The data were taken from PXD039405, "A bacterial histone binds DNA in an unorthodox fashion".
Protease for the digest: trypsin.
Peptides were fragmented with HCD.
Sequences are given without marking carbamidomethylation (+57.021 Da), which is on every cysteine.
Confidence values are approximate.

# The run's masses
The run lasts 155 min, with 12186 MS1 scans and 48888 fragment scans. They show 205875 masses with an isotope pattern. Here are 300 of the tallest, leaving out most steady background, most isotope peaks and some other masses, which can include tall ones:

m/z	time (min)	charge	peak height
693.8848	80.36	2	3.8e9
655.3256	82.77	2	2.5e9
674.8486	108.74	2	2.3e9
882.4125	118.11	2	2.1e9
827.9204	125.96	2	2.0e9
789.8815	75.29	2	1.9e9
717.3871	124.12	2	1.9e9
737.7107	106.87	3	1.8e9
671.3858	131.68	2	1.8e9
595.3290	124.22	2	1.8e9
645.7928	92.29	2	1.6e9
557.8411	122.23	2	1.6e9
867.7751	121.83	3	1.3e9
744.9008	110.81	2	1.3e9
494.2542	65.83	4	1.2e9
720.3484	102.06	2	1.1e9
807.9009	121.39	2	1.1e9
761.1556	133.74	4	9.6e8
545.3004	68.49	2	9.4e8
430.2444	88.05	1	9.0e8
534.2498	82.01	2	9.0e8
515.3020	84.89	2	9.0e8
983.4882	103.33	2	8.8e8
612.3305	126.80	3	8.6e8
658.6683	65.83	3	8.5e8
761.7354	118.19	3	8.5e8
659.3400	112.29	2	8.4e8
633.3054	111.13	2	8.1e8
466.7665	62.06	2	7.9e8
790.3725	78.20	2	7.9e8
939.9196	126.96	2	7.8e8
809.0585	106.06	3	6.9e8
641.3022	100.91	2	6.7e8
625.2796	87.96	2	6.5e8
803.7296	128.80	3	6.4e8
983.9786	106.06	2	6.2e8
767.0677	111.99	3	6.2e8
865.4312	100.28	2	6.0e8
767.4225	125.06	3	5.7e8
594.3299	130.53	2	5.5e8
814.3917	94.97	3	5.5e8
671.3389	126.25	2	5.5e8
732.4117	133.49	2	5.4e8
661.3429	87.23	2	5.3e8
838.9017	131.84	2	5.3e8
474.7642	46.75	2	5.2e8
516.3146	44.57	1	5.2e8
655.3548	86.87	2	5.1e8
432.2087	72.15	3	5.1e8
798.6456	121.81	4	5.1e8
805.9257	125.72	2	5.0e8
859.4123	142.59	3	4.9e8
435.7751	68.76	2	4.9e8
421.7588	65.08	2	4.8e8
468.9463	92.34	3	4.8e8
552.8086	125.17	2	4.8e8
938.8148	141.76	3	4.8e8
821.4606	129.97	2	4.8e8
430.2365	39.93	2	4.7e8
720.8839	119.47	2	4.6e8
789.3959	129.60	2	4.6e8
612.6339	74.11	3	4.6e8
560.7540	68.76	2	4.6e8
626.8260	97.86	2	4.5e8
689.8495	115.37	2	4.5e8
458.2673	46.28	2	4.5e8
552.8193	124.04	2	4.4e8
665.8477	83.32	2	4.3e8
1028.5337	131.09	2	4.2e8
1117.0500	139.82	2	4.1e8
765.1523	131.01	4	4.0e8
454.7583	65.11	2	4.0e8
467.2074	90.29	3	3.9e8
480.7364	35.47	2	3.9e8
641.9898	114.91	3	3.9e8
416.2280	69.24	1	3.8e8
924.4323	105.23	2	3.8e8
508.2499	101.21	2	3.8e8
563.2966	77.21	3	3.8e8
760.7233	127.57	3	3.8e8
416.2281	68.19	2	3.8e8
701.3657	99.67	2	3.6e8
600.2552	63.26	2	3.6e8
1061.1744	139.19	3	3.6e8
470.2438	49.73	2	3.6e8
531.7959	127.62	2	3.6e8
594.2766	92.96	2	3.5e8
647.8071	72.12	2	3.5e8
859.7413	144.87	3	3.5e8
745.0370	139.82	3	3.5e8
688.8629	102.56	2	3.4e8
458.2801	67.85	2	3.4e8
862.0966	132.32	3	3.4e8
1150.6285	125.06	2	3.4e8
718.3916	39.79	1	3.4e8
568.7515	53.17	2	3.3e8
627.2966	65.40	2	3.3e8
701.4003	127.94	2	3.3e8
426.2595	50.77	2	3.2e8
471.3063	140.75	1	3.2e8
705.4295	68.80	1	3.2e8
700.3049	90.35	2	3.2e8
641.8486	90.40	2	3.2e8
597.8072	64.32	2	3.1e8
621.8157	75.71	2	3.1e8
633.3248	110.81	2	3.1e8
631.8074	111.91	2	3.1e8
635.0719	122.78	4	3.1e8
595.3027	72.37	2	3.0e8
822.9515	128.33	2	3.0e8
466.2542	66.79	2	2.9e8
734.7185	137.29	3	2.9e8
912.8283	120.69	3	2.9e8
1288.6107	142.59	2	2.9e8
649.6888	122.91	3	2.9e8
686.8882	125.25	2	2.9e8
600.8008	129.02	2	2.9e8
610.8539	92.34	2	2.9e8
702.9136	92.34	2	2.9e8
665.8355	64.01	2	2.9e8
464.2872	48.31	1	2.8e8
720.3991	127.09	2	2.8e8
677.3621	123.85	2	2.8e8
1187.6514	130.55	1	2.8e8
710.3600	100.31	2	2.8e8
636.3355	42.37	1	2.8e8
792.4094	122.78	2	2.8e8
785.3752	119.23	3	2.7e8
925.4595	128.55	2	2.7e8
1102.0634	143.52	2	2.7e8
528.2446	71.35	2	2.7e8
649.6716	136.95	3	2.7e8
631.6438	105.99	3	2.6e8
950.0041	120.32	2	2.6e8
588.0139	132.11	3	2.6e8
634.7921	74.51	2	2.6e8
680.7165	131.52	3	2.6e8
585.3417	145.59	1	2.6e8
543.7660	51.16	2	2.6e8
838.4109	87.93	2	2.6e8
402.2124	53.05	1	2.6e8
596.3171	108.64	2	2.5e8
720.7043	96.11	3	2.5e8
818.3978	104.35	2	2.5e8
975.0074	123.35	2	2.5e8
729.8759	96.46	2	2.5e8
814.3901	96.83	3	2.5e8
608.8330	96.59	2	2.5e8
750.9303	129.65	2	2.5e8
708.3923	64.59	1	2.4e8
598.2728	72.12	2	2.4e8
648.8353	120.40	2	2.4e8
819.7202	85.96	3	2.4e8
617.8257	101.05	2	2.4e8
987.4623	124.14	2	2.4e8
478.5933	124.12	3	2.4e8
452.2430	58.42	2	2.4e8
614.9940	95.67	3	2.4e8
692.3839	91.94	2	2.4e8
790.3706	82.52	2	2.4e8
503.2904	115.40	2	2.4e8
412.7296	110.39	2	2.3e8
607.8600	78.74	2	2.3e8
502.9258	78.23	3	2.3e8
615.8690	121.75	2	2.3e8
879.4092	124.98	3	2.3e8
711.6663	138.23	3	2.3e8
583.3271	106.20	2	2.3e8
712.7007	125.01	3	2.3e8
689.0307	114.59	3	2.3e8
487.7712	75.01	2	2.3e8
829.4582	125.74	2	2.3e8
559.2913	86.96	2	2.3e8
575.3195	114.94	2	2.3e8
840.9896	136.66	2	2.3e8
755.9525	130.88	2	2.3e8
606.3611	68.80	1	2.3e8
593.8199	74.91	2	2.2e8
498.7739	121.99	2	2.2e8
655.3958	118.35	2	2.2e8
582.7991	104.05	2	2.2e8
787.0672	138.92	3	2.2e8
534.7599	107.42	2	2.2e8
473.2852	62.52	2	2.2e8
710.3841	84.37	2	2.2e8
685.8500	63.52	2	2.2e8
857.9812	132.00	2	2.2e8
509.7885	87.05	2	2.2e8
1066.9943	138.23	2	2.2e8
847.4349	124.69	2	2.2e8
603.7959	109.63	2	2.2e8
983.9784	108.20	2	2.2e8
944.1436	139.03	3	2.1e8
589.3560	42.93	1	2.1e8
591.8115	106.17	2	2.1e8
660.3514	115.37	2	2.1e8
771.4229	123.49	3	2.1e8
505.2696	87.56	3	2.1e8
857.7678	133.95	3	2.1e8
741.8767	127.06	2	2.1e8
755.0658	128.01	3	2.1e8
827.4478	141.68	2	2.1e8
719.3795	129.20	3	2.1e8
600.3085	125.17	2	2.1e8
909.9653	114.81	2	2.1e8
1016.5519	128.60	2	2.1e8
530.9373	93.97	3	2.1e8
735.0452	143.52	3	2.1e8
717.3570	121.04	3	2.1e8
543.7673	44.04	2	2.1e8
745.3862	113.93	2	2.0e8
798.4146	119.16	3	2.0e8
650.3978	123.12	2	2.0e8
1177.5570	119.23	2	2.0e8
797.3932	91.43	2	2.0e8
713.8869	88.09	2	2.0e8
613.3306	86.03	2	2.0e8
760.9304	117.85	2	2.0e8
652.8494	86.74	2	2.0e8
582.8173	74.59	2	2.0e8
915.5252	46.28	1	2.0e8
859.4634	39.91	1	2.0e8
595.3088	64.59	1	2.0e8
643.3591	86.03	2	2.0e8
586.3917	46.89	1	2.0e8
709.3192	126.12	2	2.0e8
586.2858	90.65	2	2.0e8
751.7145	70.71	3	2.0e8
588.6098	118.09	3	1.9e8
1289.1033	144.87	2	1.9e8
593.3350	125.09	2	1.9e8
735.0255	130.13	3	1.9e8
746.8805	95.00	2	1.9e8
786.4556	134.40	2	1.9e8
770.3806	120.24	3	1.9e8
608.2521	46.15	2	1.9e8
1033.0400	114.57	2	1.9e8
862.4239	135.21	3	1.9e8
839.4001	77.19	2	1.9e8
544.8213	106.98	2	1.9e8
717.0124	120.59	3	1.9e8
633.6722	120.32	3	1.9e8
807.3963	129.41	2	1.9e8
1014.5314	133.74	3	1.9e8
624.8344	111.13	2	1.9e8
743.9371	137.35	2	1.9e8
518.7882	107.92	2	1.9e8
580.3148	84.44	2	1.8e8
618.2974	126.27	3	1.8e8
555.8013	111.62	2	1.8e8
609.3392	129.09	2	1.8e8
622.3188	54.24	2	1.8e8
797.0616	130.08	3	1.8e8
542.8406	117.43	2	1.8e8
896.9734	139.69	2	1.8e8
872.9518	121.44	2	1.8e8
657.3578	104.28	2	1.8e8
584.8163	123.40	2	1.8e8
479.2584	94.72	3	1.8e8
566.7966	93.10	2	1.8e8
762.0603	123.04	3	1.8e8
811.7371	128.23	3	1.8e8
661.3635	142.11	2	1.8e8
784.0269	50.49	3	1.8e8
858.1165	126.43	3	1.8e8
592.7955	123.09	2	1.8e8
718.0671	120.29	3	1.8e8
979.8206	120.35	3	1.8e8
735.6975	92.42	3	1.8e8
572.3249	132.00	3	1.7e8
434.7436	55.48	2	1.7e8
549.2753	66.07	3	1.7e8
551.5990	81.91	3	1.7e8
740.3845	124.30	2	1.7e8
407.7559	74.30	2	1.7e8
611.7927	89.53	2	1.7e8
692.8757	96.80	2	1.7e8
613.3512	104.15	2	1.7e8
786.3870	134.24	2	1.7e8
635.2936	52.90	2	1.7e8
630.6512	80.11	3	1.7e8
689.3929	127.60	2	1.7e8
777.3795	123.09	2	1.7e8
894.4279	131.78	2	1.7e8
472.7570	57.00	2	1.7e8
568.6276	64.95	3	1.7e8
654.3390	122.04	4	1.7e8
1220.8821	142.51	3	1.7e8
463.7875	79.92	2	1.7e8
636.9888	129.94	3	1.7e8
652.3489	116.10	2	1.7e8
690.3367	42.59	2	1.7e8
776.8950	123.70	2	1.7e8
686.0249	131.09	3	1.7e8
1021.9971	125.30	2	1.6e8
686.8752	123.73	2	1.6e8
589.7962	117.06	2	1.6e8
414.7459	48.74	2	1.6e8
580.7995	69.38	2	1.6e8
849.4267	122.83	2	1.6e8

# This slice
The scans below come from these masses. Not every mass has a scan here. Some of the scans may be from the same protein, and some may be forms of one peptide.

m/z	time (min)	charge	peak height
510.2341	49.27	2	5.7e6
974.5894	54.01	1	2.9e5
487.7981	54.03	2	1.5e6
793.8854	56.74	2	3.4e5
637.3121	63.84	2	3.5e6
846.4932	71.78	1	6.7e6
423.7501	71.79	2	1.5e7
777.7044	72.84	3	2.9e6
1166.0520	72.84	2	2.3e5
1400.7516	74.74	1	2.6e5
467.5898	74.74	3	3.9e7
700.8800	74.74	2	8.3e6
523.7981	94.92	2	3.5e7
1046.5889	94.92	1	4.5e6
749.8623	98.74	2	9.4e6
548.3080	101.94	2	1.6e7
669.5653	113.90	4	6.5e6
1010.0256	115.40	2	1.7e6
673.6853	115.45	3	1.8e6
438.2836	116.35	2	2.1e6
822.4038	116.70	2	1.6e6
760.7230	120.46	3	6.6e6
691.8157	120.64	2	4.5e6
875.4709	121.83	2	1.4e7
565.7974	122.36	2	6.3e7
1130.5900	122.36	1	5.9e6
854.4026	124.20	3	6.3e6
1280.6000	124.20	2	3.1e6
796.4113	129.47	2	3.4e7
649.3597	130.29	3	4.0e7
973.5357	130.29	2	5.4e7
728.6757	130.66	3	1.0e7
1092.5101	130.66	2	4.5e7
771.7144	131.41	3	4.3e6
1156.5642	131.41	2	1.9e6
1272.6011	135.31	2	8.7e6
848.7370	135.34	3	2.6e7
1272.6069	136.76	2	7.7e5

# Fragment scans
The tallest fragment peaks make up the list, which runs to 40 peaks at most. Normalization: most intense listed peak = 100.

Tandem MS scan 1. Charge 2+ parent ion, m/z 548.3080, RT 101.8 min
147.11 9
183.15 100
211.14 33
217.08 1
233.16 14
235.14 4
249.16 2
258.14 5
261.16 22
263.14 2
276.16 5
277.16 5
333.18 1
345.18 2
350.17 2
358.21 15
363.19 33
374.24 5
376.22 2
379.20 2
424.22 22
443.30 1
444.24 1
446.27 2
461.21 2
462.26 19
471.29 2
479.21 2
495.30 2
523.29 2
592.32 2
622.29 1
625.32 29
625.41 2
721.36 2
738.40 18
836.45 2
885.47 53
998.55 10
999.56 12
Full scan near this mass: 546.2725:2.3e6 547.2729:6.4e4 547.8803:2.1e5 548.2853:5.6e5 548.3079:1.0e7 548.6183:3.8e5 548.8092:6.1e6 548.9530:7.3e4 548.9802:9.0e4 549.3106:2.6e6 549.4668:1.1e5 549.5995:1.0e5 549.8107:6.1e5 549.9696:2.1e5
Peaks accounted for:
y1	147.11
a2	183.15
b2	211.14
SE internal	217.08
IF-CO internal	233.16
YV-CO internal	235.14
IY-CO internal	249.16
y2-H2O	258.14
IF internal	261.16
YV internal	263.14
y2	276.16
IY internal	277.16
y3-H2O	345.18
YVS internal	350.17
b3	358.21
y3	363.19
IFI internal	374.24
IYV internal	376.22
FIY internal	424.22
a4	443.30
y4-H2O	444.24
y4	462.26
b4	471.29
YVSE internal	479.21
FIYV internal	523.29
y5	625.32
y6	738.40
y7	885.47
y8	998.55
y8 iso1	999.56
Assignment: PIFIYVSEK (prob. 99%)

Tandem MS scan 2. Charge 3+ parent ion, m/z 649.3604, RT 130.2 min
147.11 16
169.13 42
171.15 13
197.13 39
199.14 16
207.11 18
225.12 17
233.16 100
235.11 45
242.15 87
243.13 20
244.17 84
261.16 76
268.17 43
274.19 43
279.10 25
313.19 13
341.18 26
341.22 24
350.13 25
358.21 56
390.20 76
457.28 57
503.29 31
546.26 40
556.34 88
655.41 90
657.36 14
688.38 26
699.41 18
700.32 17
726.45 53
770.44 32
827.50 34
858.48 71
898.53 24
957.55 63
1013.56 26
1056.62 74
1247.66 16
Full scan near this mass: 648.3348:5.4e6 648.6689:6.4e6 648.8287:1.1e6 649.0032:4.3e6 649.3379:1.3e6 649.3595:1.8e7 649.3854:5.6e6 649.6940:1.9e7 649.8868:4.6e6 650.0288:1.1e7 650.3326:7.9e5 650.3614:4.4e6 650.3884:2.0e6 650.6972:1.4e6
Peaks accounted for:
y1	147.11
PV-CO internal	169.13
VV-CO internal	171.15
PV internal	197.13
VV internal	199.14
AY-CO internal	207.11
LE-H2O internal	225.12
a2	233.16
AY internal	235.11
LE internal	243.13
y2	244.17
b2	261.16
PVA internal	268.17
YD internal	279.10
VVN internal	313.19
y3-NH3	341.18
AYD internal	350.13
y3	358.21
b3	390.20
y4	457.28
b4	503.29
PVAYD internal	546.26
y5	556.34
y6	655.41
b6	699.41
y7	726.45
b7	770.44
y8	827.50
y9	898.53
y10	1013.56
y12	1247.66
Assignment: FLELPVAYDATAVVVNPK (prob. 99%)

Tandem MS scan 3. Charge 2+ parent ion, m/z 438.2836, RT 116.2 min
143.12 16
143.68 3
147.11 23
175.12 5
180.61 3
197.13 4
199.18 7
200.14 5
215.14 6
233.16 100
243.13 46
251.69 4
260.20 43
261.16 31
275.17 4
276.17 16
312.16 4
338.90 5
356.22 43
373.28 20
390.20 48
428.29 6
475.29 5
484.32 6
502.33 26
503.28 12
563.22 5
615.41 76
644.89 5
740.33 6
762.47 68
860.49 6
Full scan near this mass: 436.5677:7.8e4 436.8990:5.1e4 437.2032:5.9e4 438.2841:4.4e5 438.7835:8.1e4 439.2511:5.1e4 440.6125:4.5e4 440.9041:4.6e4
Peaks accounted for:
y1	147.11
IE-CO internal	215.14
a2	233.16
IE internal	243.13
y2	260.20
b2	261.16
IEI internal	356.22
y3	373.28
FIE internal	390.20
a4	475.29
y4-H2O	484.32
y4	502.33
b4	503.28
y5	615.41
y6	762.47
Assignment: IFIEILK (prob. 99%)

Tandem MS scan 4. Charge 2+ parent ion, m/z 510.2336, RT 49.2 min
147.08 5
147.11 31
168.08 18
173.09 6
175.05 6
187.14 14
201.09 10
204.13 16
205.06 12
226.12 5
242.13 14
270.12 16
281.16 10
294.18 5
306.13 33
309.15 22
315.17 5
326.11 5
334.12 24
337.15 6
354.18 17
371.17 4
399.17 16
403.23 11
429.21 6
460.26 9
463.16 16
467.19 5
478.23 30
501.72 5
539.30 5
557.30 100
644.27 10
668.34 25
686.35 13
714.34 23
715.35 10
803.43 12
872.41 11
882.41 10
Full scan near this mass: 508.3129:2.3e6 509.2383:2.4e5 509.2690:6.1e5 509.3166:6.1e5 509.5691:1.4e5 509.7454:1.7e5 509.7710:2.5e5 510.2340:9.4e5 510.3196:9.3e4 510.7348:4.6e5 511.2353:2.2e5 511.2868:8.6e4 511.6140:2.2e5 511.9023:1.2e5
Peaks accounted for:
y1	147.11
y2	204.13
PGA internal	226.12
b2-CH4SO	270.12
a2	306.13
y3-NH3	315.17
b2	334.12
PGAQ internal	354.18
b3-CH4SO	399.17
y4	403.23
y5	460.26
b3	463.16
p-NH3 2+	501.72
y6	557.30
y7-H2O	668.34
y7	686.35
y8	872.41
Assignment: M(ox)WEPGAQGK (prob. 99%)

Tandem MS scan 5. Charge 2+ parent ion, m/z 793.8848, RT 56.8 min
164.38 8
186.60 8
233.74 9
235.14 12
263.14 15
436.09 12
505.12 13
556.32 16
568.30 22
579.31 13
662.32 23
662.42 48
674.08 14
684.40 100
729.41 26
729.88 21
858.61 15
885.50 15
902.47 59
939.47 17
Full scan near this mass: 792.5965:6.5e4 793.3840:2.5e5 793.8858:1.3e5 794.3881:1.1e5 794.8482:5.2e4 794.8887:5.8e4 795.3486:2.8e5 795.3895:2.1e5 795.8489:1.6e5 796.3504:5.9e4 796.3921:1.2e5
Peaks accounted for:
a2	235.14
b2	263.14
y4	568.30
y11 2+	662.32
y7	939.47
Assignment: VYTGPEELEHQQR picked at isotope +1 (prob. 80%)

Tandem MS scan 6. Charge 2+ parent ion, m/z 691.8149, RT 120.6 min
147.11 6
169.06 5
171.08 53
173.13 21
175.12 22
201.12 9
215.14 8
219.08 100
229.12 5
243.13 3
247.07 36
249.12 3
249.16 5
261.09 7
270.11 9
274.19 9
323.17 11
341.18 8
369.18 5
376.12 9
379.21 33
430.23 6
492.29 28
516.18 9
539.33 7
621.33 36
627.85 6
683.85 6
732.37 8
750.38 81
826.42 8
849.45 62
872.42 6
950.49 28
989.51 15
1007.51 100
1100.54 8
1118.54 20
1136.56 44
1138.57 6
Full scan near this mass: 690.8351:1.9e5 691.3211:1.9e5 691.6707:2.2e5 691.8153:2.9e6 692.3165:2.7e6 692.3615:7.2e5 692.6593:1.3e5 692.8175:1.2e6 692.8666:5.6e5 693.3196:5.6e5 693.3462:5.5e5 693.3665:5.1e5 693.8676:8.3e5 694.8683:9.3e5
Peaks accounted for:
TV-CO internal	173.13
y1	175.12
TV internal	201.12
EI-CO internal	215.14
a2	219.08
VE internal	229.12
EI internal	243.13
b2	247.07
ME internal	261.09
b3	376.12
y3	379.21
y4	492.29
b5-H2O	516.18
y5	621.33
y6-H2O	732.37
y6	750.38
y7	849.45
y8	950.49
y9-H2O	989.51
y9	1007.51
y10-H2O	1118.54
y10	1136.56
Assignment: DMEGTVEEIGFR (prob. 99%)

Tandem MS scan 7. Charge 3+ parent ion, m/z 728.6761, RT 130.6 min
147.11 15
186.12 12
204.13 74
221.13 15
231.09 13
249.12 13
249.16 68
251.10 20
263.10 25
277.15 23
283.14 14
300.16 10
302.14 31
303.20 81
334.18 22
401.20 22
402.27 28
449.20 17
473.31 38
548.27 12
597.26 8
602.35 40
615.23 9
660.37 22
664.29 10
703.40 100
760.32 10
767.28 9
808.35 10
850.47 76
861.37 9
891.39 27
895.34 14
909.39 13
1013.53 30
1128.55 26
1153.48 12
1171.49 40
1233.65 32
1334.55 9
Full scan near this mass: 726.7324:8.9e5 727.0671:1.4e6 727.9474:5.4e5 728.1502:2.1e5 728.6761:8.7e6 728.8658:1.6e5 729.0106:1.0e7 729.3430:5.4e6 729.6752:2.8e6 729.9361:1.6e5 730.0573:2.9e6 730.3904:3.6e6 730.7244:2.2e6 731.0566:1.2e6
Peaks accounted for:
y1	147.11
y2-H2O	186.12
y2	204.13
TF-CO internal	221.13
TF internal	249.12
a2	249.16
FD internal	263.10
b2	277.15
EAV internal	300.16
TEA internal	302.14
y3	303.20
b3	334.18
TEAV internal	401.20
y4	402.27
FTEA internal	449.20
y5	473.31
y6	602.35
b7	664.29
y7	703.40
b9	808.35
y8	850.47
b10-H2O	891.39
b10	909.39
y9	1013.53
y10	1128.55
b12-H2O	1153.48
b12	1171.49
b13	1334.55
Assignment: LYGAGSDSGTFDYFTEAVVGK (prob. 99%)

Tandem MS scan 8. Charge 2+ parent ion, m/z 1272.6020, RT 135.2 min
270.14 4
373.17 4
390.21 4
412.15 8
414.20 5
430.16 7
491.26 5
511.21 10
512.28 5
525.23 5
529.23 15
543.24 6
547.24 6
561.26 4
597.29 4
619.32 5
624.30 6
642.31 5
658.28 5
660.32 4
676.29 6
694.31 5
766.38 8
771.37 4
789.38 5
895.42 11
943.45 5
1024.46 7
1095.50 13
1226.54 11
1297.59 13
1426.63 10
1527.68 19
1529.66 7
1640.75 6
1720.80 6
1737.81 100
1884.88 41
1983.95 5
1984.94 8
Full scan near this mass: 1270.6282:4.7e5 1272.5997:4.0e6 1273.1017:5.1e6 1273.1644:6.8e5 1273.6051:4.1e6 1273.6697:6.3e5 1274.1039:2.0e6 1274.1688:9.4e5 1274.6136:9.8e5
Peaks accounted for:
b4	373.17
y3	390.21
y4	491.26
b6-H2O	543.24
b6	561.26
y5	619.32
b7-H2O	642.31
b7	660.32
y6	766.38
b8-H2O	789.38
y7	895.42
y8	1024.46
y9	1095.50
y10	1226.54
y11	1297.59
y12	1426.63
y13	1527.68
y14	1640.75
y15-NH3	1720.80
y15	1737.81
y16	1884.88
y17	1983.95
y17 iso1	1984.94
Assignment: IDGSSTVFPITEAMAEEFQTSQR (prob. 99%)

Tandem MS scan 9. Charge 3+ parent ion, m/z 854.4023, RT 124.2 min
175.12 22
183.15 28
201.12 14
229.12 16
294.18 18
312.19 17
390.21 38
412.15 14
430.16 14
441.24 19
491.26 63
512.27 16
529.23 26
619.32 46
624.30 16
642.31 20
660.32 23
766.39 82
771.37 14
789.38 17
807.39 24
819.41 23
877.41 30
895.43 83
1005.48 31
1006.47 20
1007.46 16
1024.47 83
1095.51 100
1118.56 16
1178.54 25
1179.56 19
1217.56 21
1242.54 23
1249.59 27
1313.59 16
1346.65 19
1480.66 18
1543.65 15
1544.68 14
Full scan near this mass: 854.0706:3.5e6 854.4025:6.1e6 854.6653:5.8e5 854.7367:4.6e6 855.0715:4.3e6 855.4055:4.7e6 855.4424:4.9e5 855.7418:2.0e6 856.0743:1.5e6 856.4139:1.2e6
Peaks accounted for:
y1	175.12
a2	201.12
b2	229.12
PIT-H2O internal	294.18
PIT internal	312.19
y3	390.21
y4	491.26
PITEA internal	512.27
y5	619.32
b7-H2O	642.31
b7	660.32
y6	766.39
b8-H2O	789.38
b8	807.39
y15 2+	877.41
y7	895.43
y8-H2O	1006.47
y8	1024.47
y9	1095.51
b11	1118.56
y10-CH4SO	1178.54
y10	1242.54
y11-CH4SO	1249.59
y11	1313.59
Assignment: IDGSSTVFPITEAM(ox)AEEFQTSQR picked at isotope +1 (prob. 99%)

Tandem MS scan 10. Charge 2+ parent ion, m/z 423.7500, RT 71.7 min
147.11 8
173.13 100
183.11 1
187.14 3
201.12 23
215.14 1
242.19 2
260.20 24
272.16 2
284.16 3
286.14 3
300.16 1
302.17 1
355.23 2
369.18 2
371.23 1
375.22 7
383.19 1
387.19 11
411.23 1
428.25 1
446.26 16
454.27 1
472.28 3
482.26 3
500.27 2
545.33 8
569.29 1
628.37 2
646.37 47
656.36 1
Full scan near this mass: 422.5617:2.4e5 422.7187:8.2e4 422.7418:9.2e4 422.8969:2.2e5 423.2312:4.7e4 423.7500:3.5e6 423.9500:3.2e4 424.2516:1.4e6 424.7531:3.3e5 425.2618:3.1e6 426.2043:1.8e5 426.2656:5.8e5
Peaks accounted for:
y1	147.11
a2	173.13
b2-H2O	183.11
IT-CO internal	187.14
b2	201.12
IT internal	215.14
y2-H2O	242.19
y2	260.20
TVA internal	272.16
b3-H2O	284.16
VAD internal	286.14
ADL internal	300.16
b3	302.17
y7-H2O 2+	371.23
y3	375.22
TVAD internal	387.19
y4-H2O	428.25
y4	446.26
b5-H2O	454.27
b5	472.28
y5	545.33
b6-H2O	569.29
y6-H2O	628.37
y6	646.37
Assignment: SITVADLK (prob. 99%)

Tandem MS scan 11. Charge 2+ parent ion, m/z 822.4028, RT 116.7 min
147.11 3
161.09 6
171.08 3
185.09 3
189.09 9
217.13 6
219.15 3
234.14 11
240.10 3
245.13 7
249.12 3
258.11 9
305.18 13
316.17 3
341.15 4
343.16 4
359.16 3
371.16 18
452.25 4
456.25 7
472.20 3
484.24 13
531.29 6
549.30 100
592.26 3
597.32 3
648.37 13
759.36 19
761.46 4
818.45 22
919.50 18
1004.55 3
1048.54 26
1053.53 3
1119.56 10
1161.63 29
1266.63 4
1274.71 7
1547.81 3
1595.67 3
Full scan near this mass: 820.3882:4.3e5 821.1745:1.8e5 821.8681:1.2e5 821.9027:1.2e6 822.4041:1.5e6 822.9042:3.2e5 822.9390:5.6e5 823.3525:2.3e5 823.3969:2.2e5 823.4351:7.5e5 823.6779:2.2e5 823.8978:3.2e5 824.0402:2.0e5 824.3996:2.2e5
Peaks accounted for:
y1	147.11
a2	161.09
b2-H2O	171.08
b2	189.09
PF-CO internal	217.13
y2	234.14
PF internal	245.13
TF internal	249.12
b3-H2O	258.11
y3	305.18
PFA internal	316.17
b4-H2O	359.16
y4	452.25
DQLV internal	456.25
DDQL internal	472.20
y5-H2O	531.29
y5	549.30
y6	648.37
y7	761.46
y9	1004.55
y10	1119.56
y11	1266.63
Assignment: TSSTFDDQLVPFASK picked at isotope +1 (prob. 99%)

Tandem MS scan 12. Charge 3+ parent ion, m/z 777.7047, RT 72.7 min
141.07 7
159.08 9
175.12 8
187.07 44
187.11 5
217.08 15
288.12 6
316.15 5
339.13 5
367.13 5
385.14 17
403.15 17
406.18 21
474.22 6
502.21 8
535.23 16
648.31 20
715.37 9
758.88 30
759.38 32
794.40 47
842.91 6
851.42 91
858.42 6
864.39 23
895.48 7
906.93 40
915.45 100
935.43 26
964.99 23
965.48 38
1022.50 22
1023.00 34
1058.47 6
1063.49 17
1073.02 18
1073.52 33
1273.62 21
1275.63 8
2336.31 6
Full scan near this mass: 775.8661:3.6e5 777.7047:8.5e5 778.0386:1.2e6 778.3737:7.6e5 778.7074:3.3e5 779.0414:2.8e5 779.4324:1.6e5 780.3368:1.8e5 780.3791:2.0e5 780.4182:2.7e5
Peaks accounted for:
a2	159.08
y1	175.12
b2	187.07
TD internal	217.08
b3	288.12
y5-NH3 2+	316.15
b4-H2O	385.14
b4	403.15
y3	406.18
a5	474.22
b5	502.21
y4	535.23
y5	648.31
y12 2+	715.37
y13 2+	758.88
y13 2+ iso1	759.38
y14 2+	794.40
y15-NH3 2+	842.91
y15 2+	851.42
y7	864.39
y16-NH3 2+	906.93
y16 2+	915.45
y8	935.43
y17 2+	964.99
y17 2+ iso1	965.48
y18 2+	1022.50
y18 2+ iso1	1023.00
b10	1058.47
y9	1063.49
y19 2+	1073.02
y19 2+ iso1	1073.52
y11	1273.62
Assignment: GETDVQNASRPIQASEIEACR (prob. 99%)

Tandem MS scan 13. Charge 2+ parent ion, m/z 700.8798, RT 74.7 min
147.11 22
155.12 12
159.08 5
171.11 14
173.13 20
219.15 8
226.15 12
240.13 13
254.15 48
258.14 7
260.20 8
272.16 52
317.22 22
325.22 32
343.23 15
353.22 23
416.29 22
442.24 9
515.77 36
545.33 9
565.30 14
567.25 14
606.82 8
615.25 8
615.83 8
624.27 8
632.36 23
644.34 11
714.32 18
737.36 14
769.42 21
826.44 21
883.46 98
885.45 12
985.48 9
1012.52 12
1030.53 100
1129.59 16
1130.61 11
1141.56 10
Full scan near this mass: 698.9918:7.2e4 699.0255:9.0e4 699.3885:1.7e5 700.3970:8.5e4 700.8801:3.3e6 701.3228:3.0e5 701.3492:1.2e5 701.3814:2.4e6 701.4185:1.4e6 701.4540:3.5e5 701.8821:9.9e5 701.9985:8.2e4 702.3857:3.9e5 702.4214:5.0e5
Peaks accounted for:
y1	147.11
GT internal	159.08
b2	171.11
GTV-H2O internal	240.13
b3-H2O	254.15
GTV internal	258.14
y2	260.20
b3	272.16
y3	317.22
b4-H2O	353.22
y4	416.29
y9 2+	442.24
y10 2+	515.77
y5	545.33
y11 2+	565.30
y12-H2O 2+	606.82
y12 2+	615.83
y6	632.36
y13 2+	644.34
y7	769.42
y8	826.44
y9	883.46
y10-H2O	1012.52
y10	1030.53
y11	1129.59
b12	1141.56
Assignment: LGTVFGGHSEVGLK (prob. 99%)

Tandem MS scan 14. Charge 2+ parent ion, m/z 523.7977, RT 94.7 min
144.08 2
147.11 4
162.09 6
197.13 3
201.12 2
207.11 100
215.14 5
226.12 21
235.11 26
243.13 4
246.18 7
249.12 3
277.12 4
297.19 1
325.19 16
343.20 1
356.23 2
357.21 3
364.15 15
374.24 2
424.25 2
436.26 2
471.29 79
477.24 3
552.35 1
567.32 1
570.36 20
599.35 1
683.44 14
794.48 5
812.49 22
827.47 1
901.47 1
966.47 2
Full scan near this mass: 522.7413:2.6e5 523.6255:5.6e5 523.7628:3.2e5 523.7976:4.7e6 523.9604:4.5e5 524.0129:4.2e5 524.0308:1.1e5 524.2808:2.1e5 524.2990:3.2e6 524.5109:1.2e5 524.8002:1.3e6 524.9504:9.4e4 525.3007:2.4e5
Peaks accounted for:
y1	147.11
VP internal	197.13
a2	207.11
EI-CO internal	215.14
PQ internal	226.12
b2	235.11
EI internal	243.13
y2	246.18
FE-CO internal	249.12
FE internal	277.12
VPQ internal	325.19
y3-H2O	356.23
y3-NH3	357.21
b3	364.15
y3	374.24
VPQV internal	424.25
y4	471.29
b4	477.24
y5	570.36
y6	683.44
y7-H2O	794.48
y7	812.49
Assignment: SFEIVPQVK (prob. 99%)

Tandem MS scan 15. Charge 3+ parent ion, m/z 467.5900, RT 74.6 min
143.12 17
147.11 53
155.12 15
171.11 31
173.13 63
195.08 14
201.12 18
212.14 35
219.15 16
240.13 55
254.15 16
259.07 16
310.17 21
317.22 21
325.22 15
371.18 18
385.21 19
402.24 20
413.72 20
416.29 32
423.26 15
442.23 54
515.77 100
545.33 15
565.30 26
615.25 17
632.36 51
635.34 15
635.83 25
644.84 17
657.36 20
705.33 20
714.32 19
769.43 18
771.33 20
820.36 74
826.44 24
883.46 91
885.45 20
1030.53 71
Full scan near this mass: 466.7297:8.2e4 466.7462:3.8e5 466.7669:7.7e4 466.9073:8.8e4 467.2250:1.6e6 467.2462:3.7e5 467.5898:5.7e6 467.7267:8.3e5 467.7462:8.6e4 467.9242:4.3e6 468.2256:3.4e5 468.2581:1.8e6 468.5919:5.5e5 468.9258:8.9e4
The same neutral mass as scan 13, at another charge and at about the same time. Shared peaks include scan 13's y6, y7, y8, y9, y9 2+, y10, y10 2+ and y11 2+.
Peaks accounted for:
a2	143.12
y1	147.11
b2	171.11
TV-CO internal	173.13
TV internal	201.12
b3-H2O	254.15
y3	317.22
y7 2+	385.21
y8 2+	413.72
y4	416.29
y9 2+	442.23
y10 2+	515.77
y5	545.33
y11 2+	565.30
y6	632.36
y13-H2O 2+	635.34
y7	769.43
y8	826.44
y9	883.46
y10	1030.53
Assignment: LGTVFGGHSEVGLK (prob. 99%)

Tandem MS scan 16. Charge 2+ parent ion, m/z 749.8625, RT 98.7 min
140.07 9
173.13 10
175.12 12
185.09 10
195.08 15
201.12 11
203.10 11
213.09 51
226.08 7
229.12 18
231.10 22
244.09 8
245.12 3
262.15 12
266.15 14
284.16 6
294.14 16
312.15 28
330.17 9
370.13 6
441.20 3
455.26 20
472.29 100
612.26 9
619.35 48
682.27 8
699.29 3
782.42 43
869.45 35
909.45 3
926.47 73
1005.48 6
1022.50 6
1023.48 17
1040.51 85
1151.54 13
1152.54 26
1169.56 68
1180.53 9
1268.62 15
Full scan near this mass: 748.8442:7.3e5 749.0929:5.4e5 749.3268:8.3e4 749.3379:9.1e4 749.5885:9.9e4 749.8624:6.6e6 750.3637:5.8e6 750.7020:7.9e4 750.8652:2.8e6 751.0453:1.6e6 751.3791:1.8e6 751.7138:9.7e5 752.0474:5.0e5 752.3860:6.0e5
Peaks accounted for:
TV-CO internal	173.13
y1	175.12
TV internal	201.12
a2	203.10
b2-H2O	213.09
EN-H2O internal	226.08
VE internal	229.12
b2	231.10
EN internal	244.09
y2-NH3	245.12
y2	262.15
b3-H2O	312.15
b3	330.17
b4-H2O	441.20
y4-NH3	455.26
y4	472.29
b6-H2O	612.26
y5	619.35
b7-H2O	699.29
y6	782.42
y7	869.45
y8-NH3	909.45
y8	926.47
y9-H2O	1022.50
y9-NH3	1023.48
y9	1040.51
y10-H2O	1151.54
y10	1169.56
y11	1268.62
Assignment: ETVENGSYFPLSR (prob. 99%)

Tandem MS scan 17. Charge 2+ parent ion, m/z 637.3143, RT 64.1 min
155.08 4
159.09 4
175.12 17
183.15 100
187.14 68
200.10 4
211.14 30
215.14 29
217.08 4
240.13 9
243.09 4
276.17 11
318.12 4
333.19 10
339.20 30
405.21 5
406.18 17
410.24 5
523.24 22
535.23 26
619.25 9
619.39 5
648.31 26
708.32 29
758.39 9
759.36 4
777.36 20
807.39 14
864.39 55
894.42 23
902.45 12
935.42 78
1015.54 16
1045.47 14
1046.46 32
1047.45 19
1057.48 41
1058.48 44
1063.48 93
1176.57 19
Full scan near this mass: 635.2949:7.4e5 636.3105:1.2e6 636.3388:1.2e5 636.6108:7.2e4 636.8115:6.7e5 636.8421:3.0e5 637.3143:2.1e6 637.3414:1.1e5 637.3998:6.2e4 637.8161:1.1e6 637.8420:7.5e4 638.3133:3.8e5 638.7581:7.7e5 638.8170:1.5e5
Relative to scan 12, the neutral mass is about 1057.48 Da lighter. Shared peaks include that scan's y1, y3, y4, y5, y7, y8 and y9.
Peaks accounted for:
y1	175.12
a2	183.15
QA internal	200.10
b2	211.14
SE internal	217.08
y2-NH3	318.12
b3	339.20
y3	406.18
b4	410.24
y9-H2O 2+	523.24
y4	535.23
y5	648.31
y6	777.36
y7	864.39
y8	935.42
y9-H2O	1045.47
y9-NH3	1046.46
y9	1063.48
y10	1176.57
Assignment: PIQASEIEACR (prob. 99%)

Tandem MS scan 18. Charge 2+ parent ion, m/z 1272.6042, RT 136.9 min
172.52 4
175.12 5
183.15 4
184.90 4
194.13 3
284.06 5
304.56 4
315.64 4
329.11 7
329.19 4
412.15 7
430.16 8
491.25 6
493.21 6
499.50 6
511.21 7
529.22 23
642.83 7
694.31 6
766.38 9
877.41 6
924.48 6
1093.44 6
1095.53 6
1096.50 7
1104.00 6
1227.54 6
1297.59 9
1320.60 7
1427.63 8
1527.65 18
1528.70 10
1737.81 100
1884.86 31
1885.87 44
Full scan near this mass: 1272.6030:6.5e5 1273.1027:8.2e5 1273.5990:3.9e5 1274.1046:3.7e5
Same precursor as scan 8, but 2 min later. The peaks in common include that scan's y4, y6, y9, y11, y13, y15 and y16.
Peaks accounted for:
y1	175.12
y4	491.25
y6	766.38
y7-H2O	877.41
y9	1095.53
y11	1297.59
y13	1527.65
y15	1737.81
y16	1884.86
y16 iso1	1885.87
Assignment: IDGSSTVFPITEAMAEEFQTSQR (prob. 90%)

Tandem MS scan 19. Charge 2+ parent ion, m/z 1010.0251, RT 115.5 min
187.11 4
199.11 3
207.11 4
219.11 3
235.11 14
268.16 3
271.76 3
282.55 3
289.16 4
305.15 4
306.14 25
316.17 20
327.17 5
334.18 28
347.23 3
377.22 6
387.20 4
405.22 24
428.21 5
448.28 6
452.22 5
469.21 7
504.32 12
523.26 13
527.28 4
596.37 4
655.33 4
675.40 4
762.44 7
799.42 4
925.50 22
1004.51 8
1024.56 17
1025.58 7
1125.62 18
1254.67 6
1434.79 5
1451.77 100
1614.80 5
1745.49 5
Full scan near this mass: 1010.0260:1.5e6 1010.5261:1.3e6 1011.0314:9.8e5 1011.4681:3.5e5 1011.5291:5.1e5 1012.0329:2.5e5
Peaks accounted for:
b2	187.11
PT internal	199.11
SF-CO internal	207.11
FA internal	219.11
SF internal	235.11
SFA internal	306.14
b3-H2O	316.17
PTQ internal	327.17
b3	334.18
y3	347.23
a4	377.22
b4-H2O	387.20
b4	405.22
PTQT internal	428.21
y4	448.28
SFAY internal	469.21
PTQTV internal	527.28
y6	675.40
y7	762.44
y14-NH3 2+	799.42
y8	925.50
y9	1024.56
y10	1125.62
y13	1451.77
Assignment: VSFAYPTQTVYSQVTTVK (prob. 99%)

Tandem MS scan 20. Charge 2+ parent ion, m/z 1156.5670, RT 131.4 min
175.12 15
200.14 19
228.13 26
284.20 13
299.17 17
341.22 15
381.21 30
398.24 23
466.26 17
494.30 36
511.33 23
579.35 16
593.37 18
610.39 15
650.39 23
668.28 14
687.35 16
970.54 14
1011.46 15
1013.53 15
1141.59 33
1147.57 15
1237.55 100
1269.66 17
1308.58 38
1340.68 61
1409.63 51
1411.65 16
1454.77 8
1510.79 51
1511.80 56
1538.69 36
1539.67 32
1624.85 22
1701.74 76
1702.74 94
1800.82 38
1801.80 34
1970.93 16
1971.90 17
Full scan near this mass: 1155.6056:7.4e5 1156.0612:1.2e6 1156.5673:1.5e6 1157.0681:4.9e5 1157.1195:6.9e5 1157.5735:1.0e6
Peaks accounted for:
y1	175.12
a2	200.14
b2	228.13
LGL internal	284.20
b3	341.22
b4-NH3	381.21
b4	398.24
b5-NH3	494.30
b5	511.33
b6-NH3	593.37
b6	610.39
y5	668.28
y8	1011.46
p-NH3 2+	1147.57
y10	1237.55
y11	1308.58
y12	1409.63
y13	1538.69
y14	1701.74
y14 iso1	1702.74
y15	1800.82
y17	1970.93
Assignment: QVLGLVYETAPETIEAFCDR picked at isotope +1 (prob. 99%)

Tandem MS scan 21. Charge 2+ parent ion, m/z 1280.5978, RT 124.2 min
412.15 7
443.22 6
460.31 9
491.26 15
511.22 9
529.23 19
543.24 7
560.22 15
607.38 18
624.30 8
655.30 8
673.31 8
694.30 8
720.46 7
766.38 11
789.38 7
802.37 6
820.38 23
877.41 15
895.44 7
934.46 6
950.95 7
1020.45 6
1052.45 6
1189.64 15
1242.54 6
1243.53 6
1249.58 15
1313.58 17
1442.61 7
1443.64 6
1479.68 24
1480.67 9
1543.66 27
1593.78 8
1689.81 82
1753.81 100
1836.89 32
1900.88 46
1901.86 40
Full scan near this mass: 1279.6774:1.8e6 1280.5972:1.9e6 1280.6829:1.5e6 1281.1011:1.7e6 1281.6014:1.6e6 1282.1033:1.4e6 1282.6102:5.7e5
Relative to scan 18, the neutral mass is about 15.99 Da heavier. Recurring here: that scan's y4 and y6. Shifted by that mass: that scan's y11 to 1313.58, y13 to 1543.66, y15 to 1753.81, y16 to 1900.88.
Peaks accounted for:
y4	491.26
b6-H2O	543.24
y6	766.38
b8-H2O	789.38
y14-NH3 2+	820.38
y15 2+	877.41
y7	895.44
y16 2+	950.95
y10	1242.54
y11-CH4SO	1249.58
y11	1313.58
y12	1442.61
y13	1543.66
y15-CH4SO	1689.81
y15	1753.81
y16-CH4SO	1836.89
y16	1900.88
Assignment: IDGSSTVFPITEAM(ox)AEEFQTSQR (prob. 90%)

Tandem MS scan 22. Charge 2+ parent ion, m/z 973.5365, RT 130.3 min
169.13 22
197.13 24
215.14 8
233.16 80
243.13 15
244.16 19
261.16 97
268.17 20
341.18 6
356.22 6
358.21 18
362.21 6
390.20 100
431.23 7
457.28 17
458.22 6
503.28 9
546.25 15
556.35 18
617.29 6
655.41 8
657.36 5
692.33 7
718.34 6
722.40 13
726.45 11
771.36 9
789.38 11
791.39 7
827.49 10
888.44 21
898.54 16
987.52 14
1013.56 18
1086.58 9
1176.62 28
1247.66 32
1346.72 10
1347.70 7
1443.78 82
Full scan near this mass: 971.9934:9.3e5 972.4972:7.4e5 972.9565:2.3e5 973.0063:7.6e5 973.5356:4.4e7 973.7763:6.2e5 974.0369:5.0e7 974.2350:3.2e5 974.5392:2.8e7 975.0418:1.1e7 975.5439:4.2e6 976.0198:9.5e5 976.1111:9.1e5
Same neutral mass as scan 2, in a different charge state and at about the same time. Recurring here: scan 2's y4, y5, y6, y7, y8, y9, y10 and y12.
Peaks accounted for:
PV-CO internal	169.13
PV internal	197.13
LE-CO internal	215.14
a2	233.16
LE internal	243.13
y2	244.16
b2	261.16
PVA internal	268.17
y3-NH3	341.18
LEL internal	356.22
y3	358.21
a3	362.21
b3	390.20
PVAY internal	431.23
y4	457.28
b4	503.28
PVAYD internal	546.25
y5	556.35
PVAYDA internal	617.29
y6	655.41
y14 2+	722.40
y7	726.45
y8	827.49
y9	898.54
y10	1013.56
y11	1176.62
y12	1247.66
y13	1346.72
y14	1443.78
Assignment: FLELPVAYDATAVVVNPK (prob. 99%)

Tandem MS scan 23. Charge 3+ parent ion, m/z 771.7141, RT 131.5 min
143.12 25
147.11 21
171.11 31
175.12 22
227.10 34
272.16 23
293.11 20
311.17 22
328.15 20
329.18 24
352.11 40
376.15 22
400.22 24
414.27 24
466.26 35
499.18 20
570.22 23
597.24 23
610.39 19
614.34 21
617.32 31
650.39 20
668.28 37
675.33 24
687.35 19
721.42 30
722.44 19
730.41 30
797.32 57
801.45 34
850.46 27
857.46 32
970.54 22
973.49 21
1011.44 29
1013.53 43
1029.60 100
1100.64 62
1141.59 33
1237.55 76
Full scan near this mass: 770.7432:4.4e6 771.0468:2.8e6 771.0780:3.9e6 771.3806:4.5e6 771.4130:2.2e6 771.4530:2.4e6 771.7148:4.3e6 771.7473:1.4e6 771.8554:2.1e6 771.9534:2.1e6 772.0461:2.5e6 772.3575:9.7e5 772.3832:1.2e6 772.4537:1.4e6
Peaks accounted for:
y1	175.12
PET internal	328.15
y4	597.24
b6	610.39
y5	668.28
y6	797.32
y10	1237.55
Assignment: QVLGLVYETAPETIEAFCDR picked at isotope +2 (prob. 90%)

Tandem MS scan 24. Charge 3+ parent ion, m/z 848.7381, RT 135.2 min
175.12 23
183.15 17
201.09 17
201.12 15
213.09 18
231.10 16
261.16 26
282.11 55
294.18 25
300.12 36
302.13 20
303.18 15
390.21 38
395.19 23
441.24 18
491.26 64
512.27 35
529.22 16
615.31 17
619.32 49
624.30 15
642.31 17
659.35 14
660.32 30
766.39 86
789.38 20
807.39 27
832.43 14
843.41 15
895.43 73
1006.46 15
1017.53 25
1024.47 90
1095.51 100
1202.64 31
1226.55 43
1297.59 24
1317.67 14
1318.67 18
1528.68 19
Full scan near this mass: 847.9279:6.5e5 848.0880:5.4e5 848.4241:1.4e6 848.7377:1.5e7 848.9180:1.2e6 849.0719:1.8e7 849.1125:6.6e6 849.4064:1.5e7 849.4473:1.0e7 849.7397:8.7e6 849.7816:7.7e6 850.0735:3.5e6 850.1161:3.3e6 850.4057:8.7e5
Same neutral mass as scan 18, at another charge, but 2 min earlier. Shared peaks include scan 18's y1, y4, y6, y9 and y11.
Peaks accounted for:
y1	175.12
EA internal	201.09
a2	201.12
TE-H2O internal	213.09
TE internal	231.10
TEA internal	302.13
y2	303.18
y3	390.21
y4	491.26
PITEA internal	512.27
y5	619.32
b7-H2O	642.31
b7	660.32
y6	766.39
b8-H2O	789.38
b8	807.39
y7	895.43
y8-H2O	1006.46
b10	1017.53
y8	1024.47
y9	1095.51
y10	1226.55
y11	1297.59
b13	1318.67
Assignment: IDGSSTVFPITEAMAEEFQTSQR (prob. 99%)

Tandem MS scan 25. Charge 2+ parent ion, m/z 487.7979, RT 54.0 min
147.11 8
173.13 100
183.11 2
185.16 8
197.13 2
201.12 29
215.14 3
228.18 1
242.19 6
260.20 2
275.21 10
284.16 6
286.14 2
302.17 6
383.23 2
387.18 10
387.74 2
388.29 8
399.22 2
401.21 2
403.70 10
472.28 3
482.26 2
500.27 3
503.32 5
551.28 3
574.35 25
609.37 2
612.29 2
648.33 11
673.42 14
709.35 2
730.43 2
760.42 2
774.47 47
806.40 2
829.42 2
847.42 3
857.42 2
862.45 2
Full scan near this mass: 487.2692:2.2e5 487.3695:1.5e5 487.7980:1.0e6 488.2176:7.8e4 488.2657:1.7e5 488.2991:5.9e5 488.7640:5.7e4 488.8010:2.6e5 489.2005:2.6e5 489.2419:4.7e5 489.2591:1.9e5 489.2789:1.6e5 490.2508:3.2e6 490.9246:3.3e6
Against scan 10, this peptide measures about 128.10 Da heavier. The peaks in common include that scan's b2, b3, b5 and y1. Moved by the same mass: scan 10's y2 to 388.29 (y3 here), y3 to 503.32 (y4 here), y4 to 574.35 (y5 here), y5 to 673.42 (y6 here), y6 to 774.47 (y7 here).
Peaks accounted for:
y1	147.11
a2	173.13
b2-H2O	183.11
IT-H2O internal	197.13
b2	201.12
IT internal	215.14
LK internal	242.19
y2	275.21
b3-H2O	284.16
VAD internal	286.14
b3	302.17
b4-H2O	383.23
TVAD internal	387.18
y7 2+	387.74
y3	388.29
VADL internal	399.22
b5	472.28
y4	503.32
y5	574.35
y6	673.42
y7	774.47
Assignment: SITVADLKK (prob. 99%)

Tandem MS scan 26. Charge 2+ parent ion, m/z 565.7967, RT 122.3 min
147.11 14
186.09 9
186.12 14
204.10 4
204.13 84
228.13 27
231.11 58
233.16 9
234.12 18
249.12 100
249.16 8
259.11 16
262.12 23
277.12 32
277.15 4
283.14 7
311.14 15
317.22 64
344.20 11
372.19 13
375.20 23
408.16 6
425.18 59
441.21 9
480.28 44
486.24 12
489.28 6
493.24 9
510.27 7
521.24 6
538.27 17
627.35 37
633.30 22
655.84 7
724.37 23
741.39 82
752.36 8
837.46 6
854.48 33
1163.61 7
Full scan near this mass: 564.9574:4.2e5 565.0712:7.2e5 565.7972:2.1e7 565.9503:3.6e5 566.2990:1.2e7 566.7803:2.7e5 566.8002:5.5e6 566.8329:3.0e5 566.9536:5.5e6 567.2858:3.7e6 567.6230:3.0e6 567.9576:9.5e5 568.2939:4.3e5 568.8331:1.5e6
Peaks accounted for:
y1	147.11
y2-H2O	186.12
y2	204.13
IN internal	228.13
NF-CO internal	234.12
a2	249.12
b2-H2O	259.11
NF internal	262.12
b2	277.12
FY-CO internal	283.14
FY internal	311.14
y3	317.22
b3-H2O	372.19
FIN internal	375.20
NFY internal	425.18
y4	480.28
b4-H2O	486.24
INFY internal	538.27
y5	627.35
b5-H2O	633.30
y6-NH3	724.37
y6	741.39
y7-NH3	837.46
y7	854.48
Assignment: EFINFYIGK (prob. 99%)

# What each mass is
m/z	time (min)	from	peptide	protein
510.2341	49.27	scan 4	M(ox)WEPGAQGK	pstS
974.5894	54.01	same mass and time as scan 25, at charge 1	SITVADLKK	pstS
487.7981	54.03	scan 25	SITVADLKK	pstS
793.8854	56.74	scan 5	VYTGPEELEHQQR picked at isotope +1 (uncertain)	Mechanosensitive ion channel protein MscS (Q6MJS4), if the peptide is right
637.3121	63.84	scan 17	PIQASEIEACR	pstS
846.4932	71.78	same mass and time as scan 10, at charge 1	SITVADLK	pstS
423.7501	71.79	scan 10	SITVADLK	pstS
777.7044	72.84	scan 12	GETDVQNASRPIQASEIEACR	pstS
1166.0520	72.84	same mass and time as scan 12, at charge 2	GETDVQNASRPIQASEIEACR	pstS
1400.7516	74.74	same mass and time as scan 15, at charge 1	LGTVFGGHSEVGLK	pstS
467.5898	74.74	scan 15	LGTVFGGHSEVGLK	pstS
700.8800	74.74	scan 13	LGTVFGGHSEVGLK	pstS
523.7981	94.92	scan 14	SFEIVPQVK	pstS
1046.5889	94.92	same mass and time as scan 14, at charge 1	SFEIVPQVK	pstS
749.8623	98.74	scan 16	ETVENGSYFPLSR	pstS
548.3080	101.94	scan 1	PIFIYVSEK	pstS
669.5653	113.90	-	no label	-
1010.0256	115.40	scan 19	VSFAYPTQTVYSQVTTVK	Mechanosensitive ion channel protein MscS (Q6MJS4)
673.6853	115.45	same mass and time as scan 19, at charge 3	VSFAYPTQTVYSQVTTVK	Mechanosensitive ion channel protein MscS (Q6MJS4)
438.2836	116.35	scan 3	IFIEILK	Mechanosensitive ion channel protein MscS (Q6MJS4)
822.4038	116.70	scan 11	TSSTFDDQLVPFASK picked at isotope +1	Mechanosensitive ion channel protein MscS (Q6MJS4)
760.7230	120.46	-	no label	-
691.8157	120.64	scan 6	DMEGTVEEIGFR	Mechanosensitive ion channel protein MscS (Q6MJS4)
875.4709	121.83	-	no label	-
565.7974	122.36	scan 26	EFINFYIGK	pstS
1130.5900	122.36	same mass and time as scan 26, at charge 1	EFINFYIGK	pstS
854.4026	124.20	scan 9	IDGSSTVFPITEAM(ox)AEEFQTSQR picked at isotope +1	pstS
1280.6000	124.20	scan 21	IDGSSTVFPITEAM(ox)AEEFQTSQR	pstS
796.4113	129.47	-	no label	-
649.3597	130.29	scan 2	FLELPVAYDATAVVVNPK	pstS
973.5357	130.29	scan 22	FLELPVAYDATAVVVNPK	pstS
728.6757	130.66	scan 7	LYGAGSDSGTFDYFTEAVVGK	pstS
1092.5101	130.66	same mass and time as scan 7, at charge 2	LYGAGSDSGTFDYFTEAVVGK	pstS
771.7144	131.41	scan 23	QVLGLVYETAPETIEAFCDR picked at isotope +2	Mechanosensitive ion channel protein MscS (Q6MJS4)
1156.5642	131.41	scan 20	QVLGLVYETAPETIEAFCDR picked at isotope +1	Mechanosensitive ion channel protein MscS (Q6MJS4)
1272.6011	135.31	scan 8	IDGSSTVFPITEAMAEEFQTSQR	pstS
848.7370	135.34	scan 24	IDGSSTVFPITEAMAEEFQTSQR	pstS
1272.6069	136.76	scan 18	IDGSSTVFPITEAMAEEFQTSQR	pstS

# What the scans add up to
- Scans 1, 2, 4, 7, 8, 9, 10, 12, 13, 14, 15, 16, 17, 18, 21, 22, 24, 25 and 26: 13 peptides of Phosphate-binding protein (pstS, Q6MMH3). These scans cover residues 27-49, 71-91, 97-114, 120-137, 155-175, 241-262, 271-288 and 309-322 of its 333 residues.
- Scans 3, 6, 11, 19, 20 and 23: 5 peptides of Mechanosensitive ion channel protein MscS (Bd2695, Q6MJS4). These scans cover residues 149-163, 232-243, 280-299, 350-356 and 363-380 of its 380 residues. Scan 5 may belong here too.